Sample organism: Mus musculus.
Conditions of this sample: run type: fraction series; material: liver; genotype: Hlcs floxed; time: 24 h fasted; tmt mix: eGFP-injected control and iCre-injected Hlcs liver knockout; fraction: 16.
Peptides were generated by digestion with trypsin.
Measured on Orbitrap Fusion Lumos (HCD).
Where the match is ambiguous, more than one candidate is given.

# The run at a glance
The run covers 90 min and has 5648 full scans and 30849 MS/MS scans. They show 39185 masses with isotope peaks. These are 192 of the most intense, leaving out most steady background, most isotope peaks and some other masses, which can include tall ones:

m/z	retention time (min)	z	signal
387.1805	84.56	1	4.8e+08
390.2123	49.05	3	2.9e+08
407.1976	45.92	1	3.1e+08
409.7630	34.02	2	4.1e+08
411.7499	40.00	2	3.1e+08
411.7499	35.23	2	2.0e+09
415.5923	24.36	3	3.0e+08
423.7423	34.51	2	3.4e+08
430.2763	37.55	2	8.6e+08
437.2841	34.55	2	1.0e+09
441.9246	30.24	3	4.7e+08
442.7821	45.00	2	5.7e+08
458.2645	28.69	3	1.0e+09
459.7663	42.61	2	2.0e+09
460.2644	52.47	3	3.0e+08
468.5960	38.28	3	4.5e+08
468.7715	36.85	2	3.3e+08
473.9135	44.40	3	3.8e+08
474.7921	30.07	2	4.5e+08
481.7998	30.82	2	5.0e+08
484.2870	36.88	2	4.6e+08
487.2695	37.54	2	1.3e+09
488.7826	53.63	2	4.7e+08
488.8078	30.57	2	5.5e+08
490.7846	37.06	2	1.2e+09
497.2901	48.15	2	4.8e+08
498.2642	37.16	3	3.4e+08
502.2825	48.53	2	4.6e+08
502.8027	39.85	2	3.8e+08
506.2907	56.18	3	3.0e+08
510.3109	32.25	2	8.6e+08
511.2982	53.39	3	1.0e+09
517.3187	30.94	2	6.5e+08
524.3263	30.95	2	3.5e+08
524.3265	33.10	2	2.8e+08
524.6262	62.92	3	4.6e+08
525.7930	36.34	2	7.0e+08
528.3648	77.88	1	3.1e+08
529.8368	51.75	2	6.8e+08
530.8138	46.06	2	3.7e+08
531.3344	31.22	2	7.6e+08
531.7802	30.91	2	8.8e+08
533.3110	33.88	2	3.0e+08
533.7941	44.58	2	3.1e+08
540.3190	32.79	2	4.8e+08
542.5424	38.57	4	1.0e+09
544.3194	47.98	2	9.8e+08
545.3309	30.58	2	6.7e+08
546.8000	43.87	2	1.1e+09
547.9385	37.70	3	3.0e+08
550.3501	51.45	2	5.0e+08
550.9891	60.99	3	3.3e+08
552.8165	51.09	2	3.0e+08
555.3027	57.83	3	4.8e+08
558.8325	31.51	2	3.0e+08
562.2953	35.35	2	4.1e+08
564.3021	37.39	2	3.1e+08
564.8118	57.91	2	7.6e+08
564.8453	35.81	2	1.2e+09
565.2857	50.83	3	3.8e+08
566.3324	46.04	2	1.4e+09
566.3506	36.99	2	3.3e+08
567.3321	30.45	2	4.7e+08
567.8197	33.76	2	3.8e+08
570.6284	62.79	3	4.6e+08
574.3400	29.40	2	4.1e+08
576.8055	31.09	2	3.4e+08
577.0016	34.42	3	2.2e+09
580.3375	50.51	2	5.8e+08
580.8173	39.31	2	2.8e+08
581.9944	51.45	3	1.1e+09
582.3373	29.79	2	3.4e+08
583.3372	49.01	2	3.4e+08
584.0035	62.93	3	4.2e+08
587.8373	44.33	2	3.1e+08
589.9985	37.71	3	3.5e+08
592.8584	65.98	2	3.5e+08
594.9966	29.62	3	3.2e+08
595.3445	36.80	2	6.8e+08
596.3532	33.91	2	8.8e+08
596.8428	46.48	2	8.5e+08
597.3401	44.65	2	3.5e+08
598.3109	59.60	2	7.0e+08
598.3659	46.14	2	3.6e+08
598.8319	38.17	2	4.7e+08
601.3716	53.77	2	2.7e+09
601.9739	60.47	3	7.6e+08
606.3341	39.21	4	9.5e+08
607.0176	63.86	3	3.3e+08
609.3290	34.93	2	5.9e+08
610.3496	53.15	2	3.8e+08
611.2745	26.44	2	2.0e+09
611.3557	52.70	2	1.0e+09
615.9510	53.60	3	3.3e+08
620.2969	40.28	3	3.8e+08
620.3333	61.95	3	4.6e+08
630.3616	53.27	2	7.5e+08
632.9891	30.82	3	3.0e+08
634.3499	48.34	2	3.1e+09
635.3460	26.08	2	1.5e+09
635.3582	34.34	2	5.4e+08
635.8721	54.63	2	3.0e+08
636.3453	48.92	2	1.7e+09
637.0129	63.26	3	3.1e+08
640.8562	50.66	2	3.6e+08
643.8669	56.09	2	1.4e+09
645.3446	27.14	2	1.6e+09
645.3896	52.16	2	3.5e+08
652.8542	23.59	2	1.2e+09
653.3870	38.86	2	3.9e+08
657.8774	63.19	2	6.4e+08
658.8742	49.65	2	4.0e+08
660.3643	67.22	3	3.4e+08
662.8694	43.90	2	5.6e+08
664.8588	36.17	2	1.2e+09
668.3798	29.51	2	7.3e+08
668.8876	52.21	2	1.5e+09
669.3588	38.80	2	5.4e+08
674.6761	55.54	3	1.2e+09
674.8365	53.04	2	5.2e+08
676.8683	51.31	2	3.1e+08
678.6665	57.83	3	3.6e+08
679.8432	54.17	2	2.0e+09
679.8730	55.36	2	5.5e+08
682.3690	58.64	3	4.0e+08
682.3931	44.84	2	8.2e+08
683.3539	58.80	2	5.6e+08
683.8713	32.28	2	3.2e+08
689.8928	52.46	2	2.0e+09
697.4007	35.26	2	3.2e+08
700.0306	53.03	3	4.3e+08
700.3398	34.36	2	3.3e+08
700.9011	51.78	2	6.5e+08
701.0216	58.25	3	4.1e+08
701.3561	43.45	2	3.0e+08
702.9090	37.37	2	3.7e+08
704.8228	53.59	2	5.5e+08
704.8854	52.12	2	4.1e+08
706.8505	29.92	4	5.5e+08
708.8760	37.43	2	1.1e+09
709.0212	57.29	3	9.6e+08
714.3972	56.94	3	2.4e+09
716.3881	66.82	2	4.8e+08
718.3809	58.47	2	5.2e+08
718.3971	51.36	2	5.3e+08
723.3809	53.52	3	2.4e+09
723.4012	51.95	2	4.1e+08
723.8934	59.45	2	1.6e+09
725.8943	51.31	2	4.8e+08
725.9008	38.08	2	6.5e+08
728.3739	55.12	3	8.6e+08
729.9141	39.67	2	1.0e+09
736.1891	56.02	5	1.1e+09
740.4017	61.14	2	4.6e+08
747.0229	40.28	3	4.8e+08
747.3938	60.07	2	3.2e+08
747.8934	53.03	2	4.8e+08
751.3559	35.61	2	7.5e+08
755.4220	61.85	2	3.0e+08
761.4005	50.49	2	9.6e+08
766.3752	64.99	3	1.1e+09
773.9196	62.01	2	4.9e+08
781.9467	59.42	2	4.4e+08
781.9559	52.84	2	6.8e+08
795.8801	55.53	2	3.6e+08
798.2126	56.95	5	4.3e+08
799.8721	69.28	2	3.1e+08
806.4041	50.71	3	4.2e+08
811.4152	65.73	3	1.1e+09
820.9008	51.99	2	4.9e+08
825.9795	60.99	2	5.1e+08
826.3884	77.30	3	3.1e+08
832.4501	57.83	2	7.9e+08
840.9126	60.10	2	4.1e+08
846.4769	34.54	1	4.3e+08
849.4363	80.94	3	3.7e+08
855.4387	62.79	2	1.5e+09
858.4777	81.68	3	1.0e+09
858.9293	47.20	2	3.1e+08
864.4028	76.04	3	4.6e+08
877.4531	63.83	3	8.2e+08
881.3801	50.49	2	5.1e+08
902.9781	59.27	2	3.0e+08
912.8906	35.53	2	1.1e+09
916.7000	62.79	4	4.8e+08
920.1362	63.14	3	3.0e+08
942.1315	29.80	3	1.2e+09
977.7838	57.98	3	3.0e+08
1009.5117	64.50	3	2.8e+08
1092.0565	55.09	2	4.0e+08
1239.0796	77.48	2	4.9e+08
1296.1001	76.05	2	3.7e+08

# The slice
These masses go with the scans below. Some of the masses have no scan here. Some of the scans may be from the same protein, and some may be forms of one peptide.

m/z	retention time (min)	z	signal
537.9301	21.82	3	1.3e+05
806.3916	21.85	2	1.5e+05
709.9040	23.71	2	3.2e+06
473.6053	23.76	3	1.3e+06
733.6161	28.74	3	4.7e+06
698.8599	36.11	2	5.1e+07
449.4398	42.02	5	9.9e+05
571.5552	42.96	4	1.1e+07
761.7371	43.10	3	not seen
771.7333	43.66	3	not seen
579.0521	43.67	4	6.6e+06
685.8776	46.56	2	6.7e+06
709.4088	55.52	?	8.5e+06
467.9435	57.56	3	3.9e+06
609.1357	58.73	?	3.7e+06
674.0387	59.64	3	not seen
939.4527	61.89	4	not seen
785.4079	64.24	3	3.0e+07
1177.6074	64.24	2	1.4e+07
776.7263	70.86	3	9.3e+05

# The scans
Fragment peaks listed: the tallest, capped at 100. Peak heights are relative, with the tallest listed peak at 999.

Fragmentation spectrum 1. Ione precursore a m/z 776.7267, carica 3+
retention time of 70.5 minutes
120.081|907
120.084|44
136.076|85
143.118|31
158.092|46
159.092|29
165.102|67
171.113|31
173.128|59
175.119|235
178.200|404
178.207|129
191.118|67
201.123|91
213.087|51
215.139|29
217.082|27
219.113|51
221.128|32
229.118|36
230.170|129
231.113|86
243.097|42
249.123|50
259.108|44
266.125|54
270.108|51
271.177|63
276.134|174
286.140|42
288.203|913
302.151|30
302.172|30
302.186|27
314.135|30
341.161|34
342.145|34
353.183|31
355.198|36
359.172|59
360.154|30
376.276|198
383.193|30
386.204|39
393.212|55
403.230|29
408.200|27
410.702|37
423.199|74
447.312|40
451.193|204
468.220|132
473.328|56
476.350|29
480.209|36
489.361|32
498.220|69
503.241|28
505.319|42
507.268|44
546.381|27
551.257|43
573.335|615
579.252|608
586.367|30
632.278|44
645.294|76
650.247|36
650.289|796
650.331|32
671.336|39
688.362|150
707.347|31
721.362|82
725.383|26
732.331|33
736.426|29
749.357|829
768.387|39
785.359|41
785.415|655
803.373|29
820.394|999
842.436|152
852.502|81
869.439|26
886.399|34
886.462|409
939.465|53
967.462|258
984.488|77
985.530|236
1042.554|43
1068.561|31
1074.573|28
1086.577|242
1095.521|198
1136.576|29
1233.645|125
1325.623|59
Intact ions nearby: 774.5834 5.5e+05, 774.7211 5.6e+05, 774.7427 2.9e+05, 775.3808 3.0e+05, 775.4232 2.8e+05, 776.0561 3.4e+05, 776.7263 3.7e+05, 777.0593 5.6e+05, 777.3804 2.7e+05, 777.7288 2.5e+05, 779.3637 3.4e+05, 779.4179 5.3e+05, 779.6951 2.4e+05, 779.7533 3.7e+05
Interpreted peaks:
y1 +R 175.119
y2 +L 288.203
y3 +D 403.230
y5 +GI 573.335
y6 +D 688.362
y7 +P 785.415
y7++ 393.212
y8 +T 886.462
y9 +V 985.530
y10 +T 1086.577
y11 +F 1233.645
b2 +[Acetyl]-AE 243.097
b3 +A 314.135
b4 +H 451.193
b5 +Q 579.252
b6 +A 650.289
b7 +V 749.357
b8 +A 820.394
b8++ 410.702
b9 +F 967.462
b10 +Q 1095.521
y1-NH3 158.092
y2-NH3 271.177
y3-NH3 386.204
y6-NH3 671.336
y7-NH3 768.387
y8-NH3 869.439
y10-H2O 1068.561
b6-H2O 632.278
b7-NH3 732.331
b8-NH3 803.373
b12-H2O 1325.623
a3 286.140
a4 423.199
a5 551.257
a7 721.362
a9 939.465
internal-AV-CO 143.118
internal-AV 171.113
internal-TV-CO 173.128
internal-AF-CO 191.118
internal-TV 201.123
internal-PD 213.087
internal-AF 219.113
internal-FT-CO 221.128
internal-ID 229.118
internal-FT-H2O 231.113
internal-FT 249.123
internal-HQ 266.125
internal-PDG 270.108
internal-FQ 276.134
internal-TVT 302.172
internal-PDGI 383.193
internal-AHQA 408.200
internal-PDGID 498.220
imm. F 120.081
Interpretation: [Acetyl]-AEAHQAVAFQFTVTPDGIDLR
Estimated confidence: 99%
Close rivals: n/a

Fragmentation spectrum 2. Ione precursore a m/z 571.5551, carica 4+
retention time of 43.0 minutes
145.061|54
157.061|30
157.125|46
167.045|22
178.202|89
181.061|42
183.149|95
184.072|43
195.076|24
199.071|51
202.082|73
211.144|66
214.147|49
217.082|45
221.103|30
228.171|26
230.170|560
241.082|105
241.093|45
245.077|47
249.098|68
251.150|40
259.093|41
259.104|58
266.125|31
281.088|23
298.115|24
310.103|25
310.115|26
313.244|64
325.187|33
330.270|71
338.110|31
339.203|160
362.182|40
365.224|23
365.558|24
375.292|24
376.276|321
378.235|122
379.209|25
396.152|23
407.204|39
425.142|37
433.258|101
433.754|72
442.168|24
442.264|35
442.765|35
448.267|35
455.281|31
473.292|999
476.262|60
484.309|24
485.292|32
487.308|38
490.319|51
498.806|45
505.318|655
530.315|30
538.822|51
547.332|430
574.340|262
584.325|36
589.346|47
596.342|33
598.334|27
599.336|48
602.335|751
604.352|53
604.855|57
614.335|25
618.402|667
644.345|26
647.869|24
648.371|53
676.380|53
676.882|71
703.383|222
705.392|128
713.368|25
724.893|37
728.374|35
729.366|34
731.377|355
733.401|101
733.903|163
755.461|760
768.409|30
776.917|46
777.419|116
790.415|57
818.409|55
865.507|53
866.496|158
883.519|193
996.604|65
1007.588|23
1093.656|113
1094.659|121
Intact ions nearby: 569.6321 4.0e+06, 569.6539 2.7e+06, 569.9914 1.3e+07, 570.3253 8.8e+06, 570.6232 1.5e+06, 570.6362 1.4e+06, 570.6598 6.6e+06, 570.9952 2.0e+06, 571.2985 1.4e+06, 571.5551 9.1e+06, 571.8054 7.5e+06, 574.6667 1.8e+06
Interpreted peaks:
y1 +K[TMT6plex] 376.276
y2 +E 505.318
y3 +L 618.402
y4 +H 755.461
y4++ 378.235
y5 +Q 883.519
y5++ 442.264
y6 +L 996.604
y6++ 498.806
y7 +P 1093.656
y7++ 547.332
y7+++ 365.224
y8++ +N 604.352
y9++ +S 647.869
y10++ +G 676.380
y12++ +GG 733.401
y13++ +S 776.917
b2 +K[TMT6plex]D 473.292
b3 +E 602.335
b4 +E 731.377
b5 +S 818.409
y2-H2O 487.308
y5-H2O 865.507
y5-NH3 866.496
y5-H2O++ 433.258
y5-NH3++ 433.754
y7-NH3++ 538.822
y12-NH3++ 724.893
y13-NH3++ 768.409
b2-H2O 455.281
b3-H2O 584.325
b4-H2O 713.368
a1 330.270
a3 574.340
a4 703.383
a5 790.415
internal-SG 145.061
internal-PL-CO 183.149
internal-SN-H2O 184.072
internal-ES-H2O 199.071
internal-SN 202.082
internal-PL 211.144
internal-ES 217.082
internal-EE-H2O 241.082
internal-GSN-H2O 241.093
internal-DE 245.077
internal-HL 251.150
internal-EE 259.093
internal-GSN 259.104
internal-QH 266.125
internal-NPL 325.187
internal-PLQ 339.203
internal-LQH 379.209
internal-PLQH 476.262
internal-PLQHL 589.346
intact tag 230.170
y7+++ iso1 365.558
y5++ iso1 442.765
y8++ iso1 604.855
y10++ iso1 676.882
y12++ iso1 733.903
y7 iso1 1094.659
Interpretation: K[TMT6plex]DEESGGGSNPLQHLEK[TMT6plex]
Estimated confidence: 99%
Close rivals: n/a

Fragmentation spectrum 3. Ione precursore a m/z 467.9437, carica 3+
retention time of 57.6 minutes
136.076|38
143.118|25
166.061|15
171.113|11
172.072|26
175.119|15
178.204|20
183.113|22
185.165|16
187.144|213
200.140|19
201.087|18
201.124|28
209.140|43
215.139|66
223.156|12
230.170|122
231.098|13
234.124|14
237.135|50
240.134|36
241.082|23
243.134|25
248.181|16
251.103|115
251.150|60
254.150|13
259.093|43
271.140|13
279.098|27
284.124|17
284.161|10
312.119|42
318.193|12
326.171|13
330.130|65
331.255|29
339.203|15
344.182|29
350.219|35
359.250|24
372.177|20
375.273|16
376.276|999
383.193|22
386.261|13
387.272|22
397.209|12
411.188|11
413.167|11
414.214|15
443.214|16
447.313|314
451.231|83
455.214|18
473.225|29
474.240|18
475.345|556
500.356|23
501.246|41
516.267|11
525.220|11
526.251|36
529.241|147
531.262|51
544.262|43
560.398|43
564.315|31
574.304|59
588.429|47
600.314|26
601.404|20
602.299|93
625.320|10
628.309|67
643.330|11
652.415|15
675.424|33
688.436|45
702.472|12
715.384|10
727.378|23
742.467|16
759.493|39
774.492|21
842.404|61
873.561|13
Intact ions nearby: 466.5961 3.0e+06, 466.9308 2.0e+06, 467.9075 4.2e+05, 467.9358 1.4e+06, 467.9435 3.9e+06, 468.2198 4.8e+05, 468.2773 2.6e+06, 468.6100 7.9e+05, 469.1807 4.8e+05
Interpreted peaks:
y1 +K[TMT6plex] 376.276
y2 +V 475.345
y3 +I 588.429
y4 +N 702.472
y5 +G 759.493
b2 +TL 215.139
b3 +E 344.182
b4 +E 473.225
b5 +A 544.262
b6 +V 643.330
y1-NH3 359.250
y5-NH3 742.467
b3-H2O 326.171
b4-H2O 455.214
b5-H2O 526.251
b6-H2O 625.320
a2 187.144
a5 516.267
internal-AV-CO 143.118
internal-AV 171.113
internal-GN 172.072
internal-EA 201.087
internal-EE-CO 231.098
internal-EE-H2O 241.082
internal-LE 243.134
internal-EE 259.093
internal-VGN 271.140
internal-EEA-H2O 312.119
internal-EEA 330.130
internal-LEE 372.177
internal-LEEA 443.214
intact tag 230.170
Interpretation: TLEEAVGNIVK[TMT6plex]
Estimated confidence: 99%
Close rivals: n/a

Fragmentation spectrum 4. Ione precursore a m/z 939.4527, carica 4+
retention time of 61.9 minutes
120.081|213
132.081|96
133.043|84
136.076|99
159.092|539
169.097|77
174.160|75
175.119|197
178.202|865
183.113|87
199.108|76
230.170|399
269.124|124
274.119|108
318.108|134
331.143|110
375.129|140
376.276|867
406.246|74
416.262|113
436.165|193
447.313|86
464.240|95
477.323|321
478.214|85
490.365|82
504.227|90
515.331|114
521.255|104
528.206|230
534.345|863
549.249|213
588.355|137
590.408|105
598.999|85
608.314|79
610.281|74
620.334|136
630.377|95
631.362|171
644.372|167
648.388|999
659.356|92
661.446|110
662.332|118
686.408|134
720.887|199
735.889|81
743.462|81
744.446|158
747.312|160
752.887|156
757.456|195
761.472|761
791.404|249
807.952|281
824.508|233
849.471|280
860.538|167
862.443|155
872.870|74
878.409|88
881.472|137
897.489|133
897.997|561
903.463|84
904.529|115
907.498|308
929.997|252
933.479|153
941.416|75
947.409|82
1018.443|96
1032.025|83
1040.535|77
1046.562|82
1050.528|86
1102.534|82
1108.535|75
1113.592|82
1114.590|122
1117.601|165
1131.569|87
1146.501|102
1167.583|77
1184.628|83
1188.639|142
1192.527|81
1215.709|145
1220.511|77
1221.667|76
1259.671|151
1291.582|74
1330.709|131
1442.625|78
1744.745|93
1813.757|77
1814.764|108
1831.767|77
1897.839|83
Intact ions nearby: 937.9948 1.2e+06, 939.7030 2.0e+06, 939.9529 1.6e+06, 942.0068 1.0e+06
Interpreted peaks:
y1 +K[TMT6plex] 376.276
y2 +T 477.323
y3 +G 534.345
y4 +N 648.388
y5 +L 761.472
y6 +V 860.538
y17++ 1040.535
b3 +IGC[Carbamidomethyl] 331.143
b4 +F 478.214
b5 +A 549.249
b6 +L 662.332
b8 +SE 878.409
y4-H2O 630.377
y4-NH3 631.362
y5-H2O 743.462
y5-NH3 744.446
y17-NH3++ 1032.025
y20-NH3++ 1131.569
b19-H2O 1744.745
a5 521.255
internal-PGN 269.124
internal-GC[Carbamidomethyl]FA 436.165
internal-PGNGSD 528.206
imm. F 120.081
imm. C(cam) 133.043
imm. W 159.092
intact tag 230.170
Interpretation: IGC[Carbamidomethyl]FALSEPGNGSDAGAASTTAREEGDSWVLNGTK[TMT6plex]
Estimated confidence: 90%
Close rivals: n/a

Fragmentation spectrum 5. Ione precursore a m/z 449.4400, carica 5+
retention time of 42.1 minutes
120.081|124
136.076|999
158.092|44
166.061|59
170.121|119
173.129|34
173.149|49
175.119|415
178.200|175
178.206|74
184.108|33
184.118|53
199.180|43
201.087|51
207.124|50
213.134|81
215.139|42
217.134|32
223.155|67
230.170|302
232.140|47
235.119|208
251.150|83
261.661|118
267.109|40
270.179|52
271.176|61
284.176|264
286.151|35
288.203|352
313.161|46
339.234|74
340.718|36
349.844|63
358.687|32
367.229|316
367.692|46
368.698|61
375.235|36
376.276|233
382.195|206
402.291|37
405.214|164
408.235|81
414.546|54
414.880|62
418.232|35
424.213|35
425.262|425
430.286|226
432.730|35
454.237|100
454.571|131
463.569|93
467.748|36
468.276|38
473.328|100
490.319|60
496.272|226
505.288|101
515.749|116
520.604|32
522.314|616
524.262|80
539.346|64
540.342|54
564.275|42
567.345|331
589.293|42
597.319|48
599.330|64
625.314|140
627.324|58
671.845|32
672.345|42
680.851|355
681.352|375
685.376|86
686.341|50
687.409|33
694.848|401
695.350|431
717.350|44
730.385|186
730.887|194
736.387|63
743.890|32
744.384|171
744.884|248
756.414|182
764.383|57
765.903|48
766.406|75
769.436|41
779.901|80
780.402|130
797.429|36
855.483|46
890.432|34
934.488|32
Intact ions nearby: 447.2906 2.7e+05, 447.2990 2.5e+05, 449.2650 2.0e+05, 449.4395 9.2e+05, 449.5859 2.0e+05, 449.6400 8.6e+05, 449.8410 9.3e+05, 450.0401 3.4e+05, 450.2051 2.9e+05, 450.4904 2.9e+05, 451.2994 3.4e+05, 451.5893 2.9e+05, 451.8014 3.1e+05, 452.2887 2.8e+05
Interpreted peaks:
y1 +R 175.119
y2 +L 288.203
y3 +H 425.262
y3++ 213.134
y4 +P 522.314
y4++ 261.661
y5 +Y 685.376
y6 +A 756.414
y7 +V 855.483
b1 +[TMT6plex]-H 367.229
b1++ 184.118
b2 +E 496.272
b3 +E 625.314
b3++ 313.161
b6++ +HER 524.262
b6+++ 349.844
b7+++ +P 382.195
b8+++ +P 414.546
b9++ +F 694.848
b9+++ 463.569
b10++ +V 744.384
b11++ +A 779.901
y1-NH3 158.092
y2-NH3 271.176
y3-NH3 408.235
y4-NH3 505.288
b6-NH3++ 515.749
b7-NH3++ 564.275
b9-NH3++ 686.341
a1 339.234
a2 468.276
a3 597.319
internal-PH-CO 207.124
internal-HL-CO 223.155
internal-PH 235.119
internal-HL 251.150
internal-EH 267.109
internal-ER 286.151
imm. F 120.081
imm. Y 136.076
intact tag 230.170
b8+++ iso1 414.880
b9++ iso1 695.350
b10++ iso1 744.884
b11++ iso1 780.402
Interpretation: [TMT6plex]-HEEHERPPFVAYPHLR
Estimated confidence: 99%
Close rivals: n/a

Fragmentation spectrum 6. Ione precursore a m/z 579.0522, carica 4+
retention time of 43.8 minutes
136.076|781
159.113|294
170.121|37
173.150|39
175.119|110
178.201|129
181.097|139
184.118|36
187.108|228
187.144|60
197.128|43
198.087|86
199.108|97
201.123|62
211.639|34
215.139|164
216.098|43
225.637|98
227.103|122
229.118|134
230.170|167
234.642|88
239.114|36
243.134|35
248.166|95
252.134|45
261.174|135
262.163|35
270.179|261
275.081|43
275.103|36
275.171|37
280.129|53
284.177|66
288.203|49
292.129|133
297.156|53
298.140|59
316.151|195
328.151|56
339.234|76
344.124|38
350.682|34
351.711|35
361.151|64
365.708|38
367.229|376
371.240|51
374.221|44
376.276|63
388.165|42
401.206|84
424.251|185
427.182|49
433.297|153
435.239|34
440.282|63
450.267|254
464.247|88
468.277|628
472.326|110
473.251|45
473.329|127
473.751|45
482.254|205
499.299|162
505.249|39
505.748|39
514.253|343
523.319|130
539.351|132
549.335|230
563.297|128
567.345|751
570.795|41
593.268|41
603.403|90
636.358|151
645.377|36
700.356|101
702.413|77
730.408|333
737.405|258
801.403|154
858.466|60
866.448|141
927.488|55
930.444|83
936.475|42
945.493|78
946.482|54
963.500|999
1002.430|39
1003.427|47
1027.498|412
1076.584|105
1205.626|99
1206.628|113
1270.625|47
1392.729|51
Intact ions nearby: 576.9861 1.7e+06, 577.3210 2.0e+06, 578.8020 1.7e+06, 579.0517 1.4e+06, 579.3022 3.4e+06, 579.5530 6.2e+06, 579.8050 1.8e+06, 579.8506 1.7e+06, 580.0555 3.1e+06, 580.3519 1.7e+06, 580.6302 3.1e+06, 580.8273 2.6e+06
Interpreted peaks:
y1 +R 175.119
y2 +L 288.203
y3 +M[Oxidation] 435.239
y4 +Q 563.297
y5 +H 700.356
y5++ 350.682
y6 +T 801.403
y6++ 401.206
y7 +E 930.444
y8 +P 1027.498
y8++ 514.253
y9++ +L 570.795
b1 +[TMT6plex]-H 367.229
b1++ 184.118
b2 +T 468.277
b2++ 234.642
b3 +V 567.345
b3++ 284.177
b4 +Y 730.408
b4++ 365.708
b5 +Q 858.466
b6 +S 945.493
b6++ 473.251
y3-CH4SO 371.240
y4-CH4SO 499.299
y5-CH4SO 636.358
y6-CH4SO 737.405
y7-CH4SO 866.448
y8-CH4SO 963.500
y8-CH4SO++ 482.254
y8-H2O++ 505.249
y9-CH4SO 1076.584
y10-CH4SO 1205.626
b2-H2O 450.267
b2-H2O++ 225.637
b3-H2O 549.335
b3-H2O++ 275.171
b6-H2O 927.488
b6-H2O++ 464.247
a1 339.234
a2 440.282
a3 539.351
a4 702.413
internal-SV-CO 159.113
internal-SV 187.108
internal-QS-H2O 198.087
internal-PE-CO 199.108
internal-TV 201.123
internal-EL-CO 215.139
internal-QS 216.098
internal-PE 227.103
internal-VE 229.118
internal-TH 239.114
internal-EL 243.134
internal-YQ 292.129
internal-SVE-H2O 298.140
internal-SVE 316.151
internal-PET 328.151
internal-PETHQ 593.268
imm. Y 136.076
intact tag 230.170
b6++ iso1 473.751
y8-H2O++ iso1 505.748
y10-CH4SO iso1 1206.628
Interpretation: [TMT6plex]-HTVYQSVELPETHQM[Oxidation]LR
Estimated confidence: 99%
Close rivals: n/a

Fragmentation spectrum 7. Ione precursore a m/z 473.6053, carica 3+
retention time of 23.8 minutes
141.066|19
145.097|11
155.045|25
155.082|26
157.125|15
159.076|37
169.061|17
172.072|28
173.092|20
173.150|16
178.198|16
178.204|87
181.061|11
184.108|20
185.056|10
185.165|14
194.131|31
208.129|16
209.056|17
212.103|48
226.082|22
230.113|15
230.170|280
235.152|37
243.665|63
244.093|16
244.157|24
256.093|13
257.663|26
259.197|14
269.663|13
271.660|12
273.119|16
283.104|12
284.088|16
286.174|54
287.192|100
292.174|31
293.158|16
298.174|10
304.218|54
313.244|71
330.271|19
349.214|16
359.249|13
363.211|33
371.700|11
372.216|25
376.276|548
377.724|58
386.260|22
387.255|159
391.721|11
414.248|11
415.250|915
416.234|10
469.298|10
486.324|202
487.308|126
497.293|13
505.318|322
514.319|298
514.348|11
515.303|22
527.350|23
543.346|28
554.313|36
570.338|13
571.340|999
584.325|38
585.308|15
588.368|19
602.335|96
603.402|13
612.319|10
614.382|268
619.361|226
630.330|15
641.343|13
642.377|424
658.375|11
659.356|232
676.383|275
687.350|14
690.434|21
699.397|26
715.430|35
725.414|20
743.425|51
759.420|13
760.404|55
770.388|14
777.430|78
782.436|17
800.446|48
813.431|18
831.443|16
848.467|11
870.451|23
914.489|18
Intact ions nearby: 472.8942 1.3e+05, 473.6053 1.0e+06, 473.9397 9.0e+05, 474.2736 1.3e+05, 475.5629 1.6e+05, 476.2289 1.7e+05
Interpreted peaks:
y1 +K[TMT6plex] 376.276
y2 +E 505.318
y3 +N 619.361
y4 +G 676.383
y5 +T 777.430
y6 +A 848.467
b1 +[TMT6plex]-G 287.192
b2 +Q 415.250
b3 +V 514.319
b4 +G 571.340
b5 +A 642.377
b6 +T 743.425
b7 +G 800.446
b8 +N 914.489
y1-NH3 359.249
y2-H2O 487.308
y2-H2O++ 244.157
y3-NH3 602.335
y4-H2O 658.375
y4-NH3 659.356
y5-H2O 759.420
y5-NH3 760.404
y6-NH3 831.443
b3-NH3 497.293
b4-NH3 554.313
b6-H2O 725.414
b7-H2O 782.436
a1 259.197
a2 387.255
a3 486.324
a4 543.346
a5 614.382
a6 715.430
internal-TG-H2O 141.066
internal-AT-CO 145.097
internal-AT-H2O 155.082
internal-TG 159.076
internal-GN 172.072
internal-AT 173.092
internal-GAT-H2O 212.103
internal-NE-H2O 226.082
internal-GAT 230.113
internal-NE 244.093
internal-TGN 273.119
intact tag 230.170
Interpretation: [TMT6plex]-GQVGATGNEK[TMT6plex]
Estimated confidence: 99%
Close rivals: n/a

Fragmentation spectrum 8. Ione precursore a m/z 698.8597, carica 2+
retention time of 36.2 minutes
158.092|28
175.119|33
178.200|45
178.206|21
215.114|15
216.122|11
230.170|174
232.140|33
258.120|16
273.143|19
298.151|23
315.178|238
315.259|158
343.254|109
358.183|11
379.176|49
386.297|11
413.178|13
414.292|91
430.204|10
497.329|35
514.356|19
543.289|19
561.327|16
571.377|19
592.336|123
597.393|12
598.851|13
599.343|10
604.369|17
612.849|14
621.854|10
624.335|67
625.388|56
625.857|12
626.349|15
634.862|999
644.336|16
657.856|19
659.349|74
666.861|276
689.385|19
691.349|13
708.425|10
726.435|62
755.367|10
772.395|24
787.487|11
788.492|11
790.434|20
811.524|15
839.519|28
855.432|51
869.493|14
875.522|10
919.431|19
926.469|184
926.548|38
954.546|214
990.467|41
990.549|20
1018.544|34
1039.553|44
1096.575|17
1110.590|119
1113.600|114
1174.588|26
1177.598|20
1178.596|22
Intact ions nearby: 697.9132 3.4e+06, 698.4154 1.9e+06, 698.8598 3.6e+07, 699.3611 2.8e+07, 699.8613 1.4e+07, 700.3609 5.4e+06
Interpreted peaks:
y1 +R 175.119
y2 +G 232.140
y3 +M[Oxidation] 379.176
b1 +[TMT6plex]-I 343.254
b2 +A 414.292
b3 +M[Oxidation] 561.327
b4 +Q 689.385
b5 +T 790.434
b7 +LD 1018.544
y1-NH3 158.092
y2-NH3 215.114
y3-CH4SO 315.178
y4-CH4SO 430.204
y5-CH4SO 543.289
y6-CH4SO 644.336
y7-CH4SO 772.395
y8-CH4SO 919.431
y9-CH4SO 990.467
b3-CH4SO 497.329
b4-CH4SO 625.388
b5-CH4SO 726.435
b6-CH4SO 839.519
b7-CH4SO 954.546
a1 315.259
a2 386.297
a7 990.549
parent-CH4SO++ 666.861
intact tag 230.170
Interpretation: [TMT6plex]-IAM[Oxidation]QTLDM[Oxidation]GR
Estimated confidence: 90%
Close rivals: n/a

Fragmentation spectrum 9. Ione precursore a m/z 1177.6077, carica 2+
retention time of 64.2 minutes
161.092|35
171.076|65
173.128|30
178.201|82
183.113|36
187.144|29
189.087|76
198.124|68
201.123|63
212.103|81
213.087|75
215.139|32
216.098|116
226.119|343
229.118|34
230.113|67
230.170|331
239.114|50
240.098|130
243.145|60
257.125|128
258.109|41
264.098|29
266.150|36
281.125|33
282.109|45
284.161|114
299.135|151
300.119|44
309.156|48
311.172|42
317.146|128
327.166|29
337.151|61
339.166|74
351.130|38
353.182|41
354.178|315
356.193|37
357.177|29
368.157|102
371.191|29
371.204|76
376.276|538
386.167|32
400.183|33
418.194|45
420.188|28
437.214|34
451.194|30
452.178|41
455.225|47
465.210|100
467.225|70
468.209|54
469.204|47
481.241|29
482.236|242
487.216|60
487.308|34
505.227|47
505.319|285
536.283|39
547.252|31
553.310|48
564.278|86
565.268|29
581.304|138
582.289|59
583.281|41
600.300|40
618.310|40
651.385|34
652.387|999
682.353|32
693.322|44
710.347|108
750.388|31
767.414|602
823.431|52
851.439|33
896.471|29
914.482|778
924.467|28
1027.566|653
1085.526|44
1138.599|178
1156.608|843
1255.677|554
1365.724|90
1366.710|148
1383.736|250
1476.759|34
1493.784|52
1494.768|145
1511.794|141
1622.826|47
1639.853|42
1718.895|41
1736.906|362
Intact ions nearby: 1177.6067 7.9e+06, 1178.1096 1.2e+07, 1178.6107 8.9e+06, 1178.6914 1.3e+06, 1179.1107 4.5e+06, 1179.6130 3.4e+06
Interpreted peaks:
y1 +K[TMT6plex] 376.276
y2 +E 505.319
y3 +F 652.387
y4 +D 767.414
y5 +F 914.482
y6 +L 1027.566
y7 +E 1156.608
y8 +V 1255.677
y9 +Q 1383.736
y10 +Q 1511.794
y11 +Q 1639.853
y12 +P 1736.906
b2 +LS 201.123
b6 618.310
y2-H2O 487.308
y4-NH3 750.388
y5-H2O 896.471
y7-H2O 1138.599
y9-H2O 1365.724
y9-NH3 1366.710
y10-H2O 1493.784
y10-NH3 1494.768
y11-NH3 1622.826
y12-H2O 1718.895
b2-H2O 183.113
b3-H2O 284.161
b4-H2O 371.191
b6-H2O 600.300
a2 173.128
internal-ST-CO 161.092
internal-ST-H2O 171.076
internal-ST 189.087
internal-PQ-CO 198.124
internal-QT-H2O 212.103
internal-SQ 216.098
internal-PQ 226.119
internal-VE 229.118
internal-QT 230.113
internal-QQ 257.125
internal-TSQ-H2O 299.135
internal-QTP-H2O 309.156
internal-TSQ 317.146
internal-QTP 327.166
internal-QVE-H2O 339.166
internal-PQQ 354.178
internal-QQV 356.193
internal-QVE 357.177
internal-TSQT 418.194
internal-QTPQ 455.225
internal-PQQQ 482.236
internal-ELFD 505.227
internal-PQQQV 581.304
internal-PQQQVE 710.347
intact tag 230.170
Interpretation: LSTSQTPQQQVELFDFEK[TMT6plex]
Estimated confidence: 99%
Close rivals: n/a

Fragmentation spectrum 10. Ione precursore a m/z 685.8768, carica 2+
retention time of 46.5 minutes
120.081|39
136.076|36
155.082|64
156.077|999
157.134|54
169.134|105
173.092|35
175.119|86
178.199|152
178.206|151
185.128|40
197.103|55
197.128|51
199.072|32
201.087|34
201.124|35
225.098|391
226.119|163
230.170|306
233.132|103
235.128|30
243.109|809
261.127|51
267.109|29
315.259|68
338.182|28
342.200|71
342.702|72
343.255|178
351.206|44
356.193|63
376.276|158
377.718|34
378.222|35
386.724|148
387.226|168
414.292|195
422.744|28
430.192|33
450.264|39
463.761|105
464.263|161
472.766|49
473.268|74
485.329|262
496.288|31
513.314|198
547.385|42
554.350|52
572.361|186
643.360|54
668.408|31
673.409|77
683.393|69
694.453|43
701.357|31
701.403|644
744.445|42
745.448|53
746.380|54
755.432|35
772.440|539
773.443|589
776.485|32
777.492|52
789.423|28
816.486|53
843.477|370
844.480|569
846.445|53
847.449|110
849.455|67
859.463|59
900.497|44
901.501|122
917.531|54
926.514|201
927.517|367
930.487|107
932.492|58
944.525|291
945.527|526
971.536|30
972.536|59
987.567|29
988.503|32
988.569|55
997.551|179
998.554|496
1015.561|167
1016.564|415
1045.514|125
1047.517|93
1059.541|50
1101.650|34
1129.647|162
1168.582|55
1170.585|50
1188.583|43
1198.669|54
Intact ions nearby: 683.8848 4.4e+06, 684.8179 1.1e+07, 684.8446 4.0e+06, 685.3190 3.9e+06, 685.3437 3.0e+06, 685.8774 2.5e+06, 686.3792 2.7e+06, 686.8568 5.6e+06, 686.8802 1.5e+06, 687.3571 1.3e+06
Interpreted peaks:
y1 +H 156.077
y2 +S 243.109
y3 +I 356.193
b1 +[TMT6plex]-L 343.255
b2 +A 414.292
b3 +A 485.329
b4 +S 572.361
b5 +E 701.403
b6 +A 772.440
b7 +A 843.477
b8 +T 944.525
b9 +A 1015.561
y2-H2O 225.098
y3-H2O 338.182
b4-H2O 554.350
b5-H2O 683.393
b8-H2O 926.514
b9-H2O 997.551
a1 315.259
a5 673.409
a6 744.445
a9 987.567
internal-AT-H2O 155.082
internal-AI-CO 157.134
internal-AT 173.092
internal-AI 185.128
internal-EA 201.087
internal-IS 201.124
intact tag 230.170
Interpretation: [TMT6plex]-LAASEAATAISH
Estimated confidence: 99%
Close rivals: n/a

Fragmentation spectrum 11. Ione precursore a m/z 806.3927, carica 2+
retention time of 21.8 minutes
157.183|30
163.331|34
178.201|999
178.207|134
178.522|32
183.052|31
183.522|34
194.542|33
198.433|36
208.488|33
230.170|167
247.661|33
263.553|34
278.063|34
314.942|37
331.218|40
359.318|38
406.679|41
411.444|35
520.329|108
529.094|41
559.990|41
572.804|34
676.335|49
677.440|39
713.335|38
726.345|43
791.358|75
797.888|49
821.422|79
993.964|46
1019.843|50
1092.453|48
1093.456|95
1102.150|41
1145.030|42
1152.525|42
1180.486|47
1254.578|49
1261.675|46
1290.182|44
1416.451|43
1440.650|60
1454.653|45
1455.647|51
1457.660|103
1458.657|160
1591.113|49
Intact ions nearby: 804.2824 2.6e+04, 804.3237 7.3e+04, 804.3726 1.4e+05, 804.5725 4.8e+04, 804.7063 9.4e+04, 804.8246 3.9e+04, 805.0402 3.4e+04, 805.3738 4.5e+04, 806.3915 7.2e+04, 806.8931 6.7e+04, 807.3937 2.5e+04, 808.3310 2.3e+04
Interpreted peaks:
y3 +SGK[TMT6plex] 520.329
y6 +GED 821.422
y9 +SED 1152.525
b4 676.335
b5 +D 791.358
b8 +GED 1092.453
a1 331.218
intact tag 230.170
Interpretation: [TMT6plex]-ETSEDGEDSGK[TMT6plex]
Estimated confidence: 85%
Close rivals: other (15%)

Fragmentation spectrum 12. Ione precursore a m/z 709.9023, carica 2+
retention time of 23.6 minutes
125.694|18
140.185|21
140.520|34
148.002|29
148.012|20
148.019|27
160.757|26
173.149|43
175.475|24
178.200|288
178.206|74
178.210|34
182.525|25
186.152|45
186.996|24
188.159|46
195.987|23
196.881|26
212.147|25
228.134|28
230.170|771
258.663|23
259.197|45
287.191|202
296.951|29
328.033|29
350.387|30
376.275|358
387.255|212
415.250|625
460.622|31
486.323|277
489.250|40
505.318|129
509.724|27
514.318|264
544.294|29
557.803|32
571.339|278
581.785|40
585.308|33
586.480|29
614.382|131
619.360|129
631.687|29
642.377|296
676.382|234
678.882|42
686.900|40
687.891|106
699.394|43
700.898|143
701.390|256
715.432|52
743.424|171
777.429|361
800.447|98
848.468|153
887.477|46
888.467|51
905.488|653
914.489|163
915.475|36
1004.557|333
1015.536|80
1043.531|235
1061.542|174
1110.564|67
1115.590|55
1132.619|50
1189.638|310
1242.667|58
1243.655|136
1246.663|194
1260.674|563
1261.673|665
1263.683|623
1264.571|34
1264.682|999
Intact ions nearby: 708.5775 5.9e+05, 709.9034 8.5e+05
The same neutral mass as scan 7, at another charge and at about the same time. Shared peaks include scan 7's b7, b8, y1, y2, y3, y4, y5 and y6.
Interpreted peaks:
y1 +K[TMT6plex] 376.275
y2 +E 505.318
y3 +N 619.360
y4 +G 676.382
y5 +T 777.429
y6 +A 848.468
y7 +G 905.488
y8 +V 1004.557
y9 +Q 1132.619
b1 +[TMT6plex]-G 287.191
b2 +Q 415.250
b3 +V 514.318
b4 +G 571.339
b5 +A 642.377
b6 +T 743.424
b7 +G 800.447
b8 +N 914.489
b9 +E 1043.531
y7-H2O 887.477
y7-NH3 888.467
y9-NH3 1115.590
y9-H2O++ 557.803
a1 259.197
a2 387.255
a3 486.323
a5 614.382
a6 715.432
a9 1015.536
parent-H2O++ 700.898
parent-NH3++ 701.390
internal-QV 228.134
intact tag 230.170
Interpretation: [TMT6plex]-GQVGATGNEK[TMT6plex]
Estimated confidence: 99%
Close rivals: n/a

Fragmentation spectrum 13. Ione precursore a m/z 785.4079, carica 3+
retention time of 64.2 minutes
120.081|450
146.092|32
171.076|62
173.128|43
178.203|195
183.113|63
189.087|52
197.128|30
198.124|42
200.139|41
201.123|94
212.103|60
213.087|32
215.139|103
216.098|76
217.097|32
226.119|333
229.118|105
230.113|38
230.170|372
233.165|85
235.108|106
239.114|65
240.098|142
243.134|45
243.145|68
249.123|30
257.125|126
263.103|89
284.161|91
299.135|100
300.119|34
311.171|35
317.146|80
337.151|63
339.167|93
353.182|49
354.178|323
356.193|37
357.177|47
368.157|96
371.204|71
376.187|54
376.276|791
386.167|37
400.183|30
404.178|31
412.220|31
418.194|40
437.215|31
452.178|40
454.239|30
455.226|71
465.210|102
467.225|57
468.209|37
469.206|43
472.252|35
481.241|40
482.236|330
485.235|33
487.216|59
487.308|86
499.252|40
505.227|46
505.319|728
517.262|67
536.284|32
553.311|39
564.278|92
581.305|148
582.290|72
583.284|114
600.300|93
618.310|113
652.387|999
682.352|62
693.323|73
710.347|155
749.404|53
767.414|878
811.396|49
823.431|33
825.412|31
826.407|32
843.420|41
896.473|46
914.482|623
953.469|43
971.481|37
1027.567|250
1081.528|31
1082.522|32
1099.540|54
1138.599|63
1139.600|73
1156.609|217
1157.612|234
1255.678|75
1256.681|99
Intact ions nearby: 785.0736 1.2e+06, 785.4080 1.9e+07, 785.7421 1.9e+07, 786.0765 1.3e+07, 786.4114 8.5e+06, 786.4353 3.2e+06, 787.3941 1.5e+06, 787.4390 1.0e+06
Same neutral mass as scan 9, at another charge and at about the same time. Shared peaks include scan 9's y1, y2, y3, y4, y5, y6, y7 and y8.
Interpreted peaks:
y1 +K[TMT6plex] 376.276
y2 +E 505.319
y3 +F 652.387
y4 +D 767.414
y5 +F 914.482
y6 +L 1027.567
y7 +E 1156.609
y8 +V 1255.678
b2 +LS 201.123
b5 +TSQ 517.262
b6 +T 618.310
b8 +PQ 843.420
b9 +Q 971.481
b10 +Q 1099.540
y2-H2O 487.308
y4-H2O 749.404
y5-H2O 896.473
y7-H2O 1138.599
b2-H2O 183.113
b3-H2O 284.161
b5-H2O 499.252
b6-H2O 600.300
b8-H2O 825.412
b9-H2O 953.469
b10-H2O 1081.528
b10-NH3 1082.522
a2 173.128
internal-ST-H2O 171.076
internal-ST 189.087
internal-PQ-CO 198.124
internal-QT-H2O 212.103
internal-EL-CO 215.139
internal-SQ 216.098
internal-PQ 226.119
internal-VE 229.118
internal-QT 230.113
internal-FD-CO 235.108
internal-EL 243.134
internal-QQ 257.125
internal-FD 263.103
internal-TSQ-H2O 299.135
internal-TSQ 317.146
internal-QVE-H2O 339.167
internal-PQQ 354.178
internal-QQV 356.193
internal-QVE 357.177
internal-LFD 376.187
internal-STSQ 404.178
internal-TSQT 418.194
internal-QTPQ 455.226
internal-PQQQ 482.236
internal-QQVE 485.235
internal-ELFD 505.227
internal-PQQQV 581.305
internal-PQQQVE 710.347
imm. F 120.081
intact tag 230.170
y7-H2O iso1 1139.600
y7 iso1 1157.612
y8 iso1 1256.681
Interpretation: LSTSQTPQQQVELFDFEK[TMT6plex]
Estimated confidence: 99%
Close rivals: n/a

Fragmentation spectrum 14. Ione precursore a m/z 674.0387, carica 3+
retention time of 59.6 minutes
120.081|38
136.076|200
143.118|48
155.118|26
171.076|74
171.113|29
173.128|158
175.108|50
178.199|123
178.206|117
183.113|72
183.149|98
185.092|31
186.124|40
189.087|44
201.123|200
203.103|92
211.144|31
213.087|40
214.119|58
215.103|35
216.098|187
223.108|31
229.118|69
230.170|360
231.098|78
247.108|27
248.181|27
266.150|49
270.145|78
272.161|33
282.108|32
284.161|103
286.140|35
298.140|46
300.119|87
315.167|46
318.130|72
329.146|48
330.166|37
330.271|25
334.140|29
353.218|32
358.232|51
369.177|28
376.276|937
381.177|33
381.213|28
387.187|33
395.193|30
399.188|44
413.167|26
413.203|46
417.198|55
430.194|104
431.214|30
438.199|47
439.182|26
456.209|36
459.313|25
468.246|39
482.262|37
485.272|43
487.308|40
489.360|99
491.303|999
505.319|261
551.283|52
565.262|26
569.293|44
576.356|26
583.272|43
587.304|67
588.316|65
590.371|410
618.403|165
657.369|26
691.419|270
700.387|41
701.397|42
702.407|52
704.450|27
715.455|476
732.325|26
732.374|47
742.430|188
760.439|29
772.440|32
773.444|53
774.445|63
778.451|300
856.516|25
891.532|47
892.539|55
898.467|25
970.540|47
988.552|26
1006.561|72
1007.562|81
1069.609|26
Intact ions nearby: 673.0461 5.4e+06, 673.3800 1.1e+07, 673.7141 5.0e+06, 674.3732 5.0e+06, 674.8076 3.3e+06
Interpreted peaks:
y1 +K[TMT6plex] 376.276
y2 +D 491.303
y3 +V 590.371
y4 +T 691.419
y5 +S 778.451
y6 +L 891.532
y7 +D 1006.561
b2 +IS 201.123
b4 +TE 431.214
b6 +VG 587.304
b7 +I 700.387
y5-H2O 760.439
y5-NH3++ 381.213
y7-H2O 988.552
b2-H2O 183.113
b3-H2O 284.161
b4-H2O 413.203
b6-H2O 569.293
a2 173.128
internal-GI-CO 143.118
internal-ST-H2O 171.076
internal-GI 171.113
internal-NV-CO 186.124
internal-ST 189.087
internal-TE-CO 203.103
internal-TE-H2O 213.087
internal-NV 214.119
internal-VD 215.103
internal-TN 216.098
internal-EV 229.118
internal-TE 231.098
internal-GIT 272.161
internal-EVG 286.140
internal-STE-H2O 300.119
internal-TNV 315.167
internal-STE 318.130
internal-NVD 329.146
internal-TEV 330.166
internal-TEVG 387.187
internal-STEV 417.198
internal-TNVD 430.194
intact tag 230.170
y7 iso1 1007.562
Interpretation: ISTEVGITNVDLSTVDK[TMT6plex]
Estimated confidence: 99%
Close rivals: n/a

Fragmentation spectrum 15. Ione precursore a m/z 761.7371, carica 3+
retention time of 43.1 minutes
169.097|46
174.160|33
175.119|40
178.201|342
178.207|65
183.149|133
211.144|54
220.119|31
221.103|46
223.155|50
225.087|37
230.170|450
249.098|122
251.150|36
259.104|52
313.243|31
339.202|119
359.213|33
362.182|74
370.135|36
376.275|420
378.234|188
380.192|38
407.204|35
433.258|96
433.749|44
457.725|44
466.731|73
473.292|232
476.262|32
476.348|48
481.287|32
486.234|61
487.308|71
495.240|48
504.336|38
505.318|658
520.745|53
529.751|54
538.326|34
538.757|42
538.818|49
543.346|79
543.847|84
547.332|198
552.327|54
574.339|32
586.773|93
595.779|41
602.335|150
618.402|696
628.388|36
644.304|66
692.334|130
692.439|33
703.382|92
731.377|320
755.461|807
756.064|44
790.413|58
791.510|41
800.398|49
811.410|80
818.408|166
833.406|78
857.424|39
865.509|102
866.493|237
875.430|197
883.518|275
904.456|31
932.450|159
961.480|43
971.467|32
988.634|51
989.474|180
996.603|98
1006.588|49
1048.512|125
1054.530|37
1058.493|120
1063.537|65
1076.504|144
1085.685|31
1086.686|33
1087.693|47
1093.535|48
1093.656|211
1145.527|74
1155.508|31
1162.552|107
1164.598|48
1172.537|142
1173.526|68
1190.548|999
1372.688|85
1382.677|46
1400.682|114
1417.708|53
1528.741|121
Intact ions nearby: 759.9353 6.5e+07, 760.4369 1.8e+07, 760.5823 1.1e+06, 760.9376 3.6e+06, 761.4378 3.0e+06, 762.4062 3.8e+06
The same neutral mass as scan 2, in a different charge state and at about the same time. A modification may sit on another residue here, which would move the fragments between the two sites. The peaks in common include scan 2's y2, y3, y4, y4++, y5, y6, y7 and y7++.
Interpreted peaks:
y1 +K[TMT6plex] 376.275
y2 +E 505.318
y3 +L 618.402
y4 +H 755.461
y4++ 378.234
y5 +Q 883.518
y6 +L 996.603
y7 +P 1093.656
y7++ 547.332
b2 +[TMT6plex]-KD 473.292
b3 +E 602.335
b4 +E 731.377
b5 +S 818.408
b6 +G 875.430
b7 +G 932.450
b7++ 466.731
b8 +G 989.474
b8++ 495.240
b9 +S 1076.504
b9++ 538.757
b10 +N 1190.548
b10++ 595.779
b11++ +P 644.304
b12 +L 1400.682
b13 +Q 1528.741
b14++ +H 833.406
y2-H2O 487.308
y5-H2O 865.509
y5-NH3 866.493
y5-H2O++ 433.258
y5-NH3++ 433.749
y7-H2O++ 538.326
y7-NH3++ 538.818
b5-H2O 800.398
b6-H2O 857.424
b7-H2O++ 457.725
b8-H2O 971.467
b8-H2O++ 486.234
b9-H2O 1058.493
b9-H2O++ 529.751
b10-H2O 1172.537
b10-NH3 1173.526
b10-H2O++ 586.773
b12-H2O 1382.677
b12-NH3++ 692.334
a3 574.339
a4 703.382
a5 790.413
a7 904.456
a8 961.480
a9 1048.512
a10 1162.552
a12 1372.688
parent-NH3+++ 756.064
internal-PL-CO 183.149
internal-PL 211.144
internal-HL-CO 223.155
internal-HL 251.150
internal-GSN 259.104
internal-PLQ 339.202
internal-HLE-H2O 362.182
internal-HLE 380.192
internal-PLQH 476.262
intact tag 230.170
Interpretation: [TMT6plex]-KDEESGGGSNPLQHLEK[TMT6plex]
Estimated confidence: 95%
Close rivals: n/a

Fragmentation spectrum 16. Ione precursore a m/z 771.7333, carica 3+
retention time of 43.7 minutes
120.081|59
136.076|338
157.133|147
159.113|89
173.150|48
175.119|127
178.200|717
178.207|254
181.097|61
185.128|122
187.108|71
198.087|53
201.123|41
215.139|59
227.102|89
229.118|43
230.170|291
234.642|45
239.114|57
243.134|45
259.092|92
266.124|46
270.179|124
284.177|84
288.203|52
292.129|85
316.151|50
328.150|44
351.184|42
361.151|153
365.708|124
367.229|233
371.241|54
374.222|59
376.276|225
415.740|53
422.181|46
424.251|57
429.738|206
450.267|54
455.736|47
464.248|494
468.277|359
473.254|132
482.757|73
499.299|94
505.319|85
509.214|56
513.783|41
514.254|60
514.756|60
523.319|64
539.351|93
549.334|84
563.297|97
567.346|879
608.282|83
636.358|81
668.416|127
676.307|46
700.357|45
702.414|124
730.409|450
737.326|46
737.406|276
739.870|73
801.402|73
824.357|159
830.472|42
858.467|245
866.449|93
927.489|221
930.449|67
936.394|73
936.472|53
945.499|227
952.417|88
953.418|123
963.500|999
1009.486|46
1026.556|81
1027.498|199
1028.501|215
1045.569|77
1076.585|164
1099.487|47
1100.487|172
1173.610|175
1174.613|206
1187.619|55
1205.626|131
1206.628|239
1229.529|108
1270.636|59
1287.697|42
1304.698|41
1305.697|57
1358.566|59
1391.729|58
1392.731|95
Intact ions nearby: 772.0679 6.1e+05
Same neutral mass as scan 6, at another charge and at about the same time. Recurring here: scan 6's y1, y2, y4, y5, y6, y7, y8 and y8++.
Interpreted peaks:
y1 +R 175.119
y2 +L 288.203
y4 +QM[Oxidation] 563.297
y5 +H 700.357
y6 +T 801.402
y7 +E 930.449
y8 +P 1027.498
y8++ 514.254
b1 +[TMT6plex]-H 367.229
b2 +T 468.277
b2++ 234.642
b3 +V 567.346
b3++ 284.177
b4 +Y 730.409
b4++ 365.708
b5 +Q 858.467
b5++ 429.738
b6 +S 945.499
b6++ 473.254
b8 +VE 1173.610
y3-CH4SO 371.241
y4-CH4SO 499.299
y5-CH4SO 636.358
y6-CH4SO 737.406
y7-CH4SO 866.449
y8-CH4SO 963.500
y8-H2O 1009.486
y9-CH4SO 1076.585
y10-CH4SO 1205.626
y11-CH4SO 1304.698
y12-CH4SO 1391.729
b2-H2O 450.267
b3-H2O 549.334
b6-H2O 927.489
b6-H2O++ 464.248
b7-H2O 1026.556
b7-H2O++ 513.783
a3 539.351
a4 702.414
a5 830.472
internal-SVE 316.151
internal-PET 328.150
imm. Y 136.076
intact tag 230.170
y8++ iso1 514.756
y8 iso1 1028.501
b8 iso1 1174.613
y11-CH4SO iso1 1305.697
y12-CH4SO iso1 1392.731
Interpretation: [TMT6plex]-HTVYQSVELPETHQM[Oxidation]LR
Estimated confidence: 99%
Close rivals: n/a

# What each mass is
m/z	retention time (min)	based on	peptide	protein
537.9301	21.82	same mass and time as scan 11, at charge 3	[TMT6plex]-ETSEDGEDSGK[TMT6plex]	a variant or close relative of Phactr4
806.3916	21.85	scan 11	[TMT6plex]-ETSEDGEDSGK[TMT6plex]	a variant or close relative of Phactr4
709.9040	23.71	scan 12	[TMT6plex]-GQVGATGNEK[TMT6plex]	Mylk
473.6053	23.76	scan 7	[TMT6plex]-GQVGATGNEK[TMT6plex]	Mylk
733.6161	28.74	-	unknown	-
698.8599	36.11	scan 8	[TMT6plex]-IAM[Oxidation]QTLDM[Oxidation]GR	Acads
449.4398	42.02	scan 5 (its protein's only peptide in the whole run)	[TMT6plex]-HEEHERPPFVAYPHLR	Cox6a1 (rests on one peptide)
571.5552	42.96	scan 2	K[TMT6plex]DEESGGGSNPLQHLEK[TMT6plex]	Copg1
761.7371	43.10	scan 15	[TMT6plex]-KDEESGGGSNPLQHLEK[TMT6plex]	Copg1
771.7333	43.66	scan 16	[TMT6plex]-HTVYQSVELPETHQM[Oxidation]LR	Acads
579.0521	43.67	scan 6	[TMT6plex]-HTVYQSVELPETHQM[Oxidation]LR	Acads
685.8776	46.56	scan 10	[TMT6plex]-LAASEAATAISH	Acads
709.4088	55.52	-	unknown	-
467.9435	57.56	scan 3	TLEEAVGNIVK[TMT6plex]	Copg1
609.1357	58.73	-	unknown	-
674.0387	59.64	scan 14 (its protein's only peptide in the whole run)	ISTEVGITNVDLSTVDK[TMT6plex]	Rpn2 (rests on one peptide)
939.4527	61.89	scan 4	IGC[Carbamidomethyl]FALSEPGNGSDAGAASTTAREEGDSWVLNGTK[TMT6plex]	Acads
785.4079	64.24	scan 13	LSTSQTPQQQVELFDFEK[TMT6plex]	Cpt1a
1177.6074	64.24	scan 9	LSTSQTPQQQVELFDFEK[TMT6plex]	Cpt1a
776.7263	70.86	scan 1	[Acetyl]-AEAHQAVAFQFTVTPDGIDLR	Cpt1a

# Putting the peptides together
- Scans 1, 9 and 13: 2 peptides of Carnitine O-palmitoyltransferase 1, liver isoform (Cpt1a, P97742). These scans cover residues 2-22 and 684-701 of its 773 residues.
- Scans 2, 3 and 15: 2 peptides of Coatomer subunit gamma-1 (Copg1, Q9QZE5). These scans cover residues 8-24 and 796-806 of its 874 residues.
- Scans 4, 6, 8, 10 and 16: 4 peptides of Short-chain specific acyl-CoA dehydrogenase, mitochondrial (Acads, Q07417). These scans cover residues 26-42, 149-183, 263-272 and 350-361 of its 412 residues.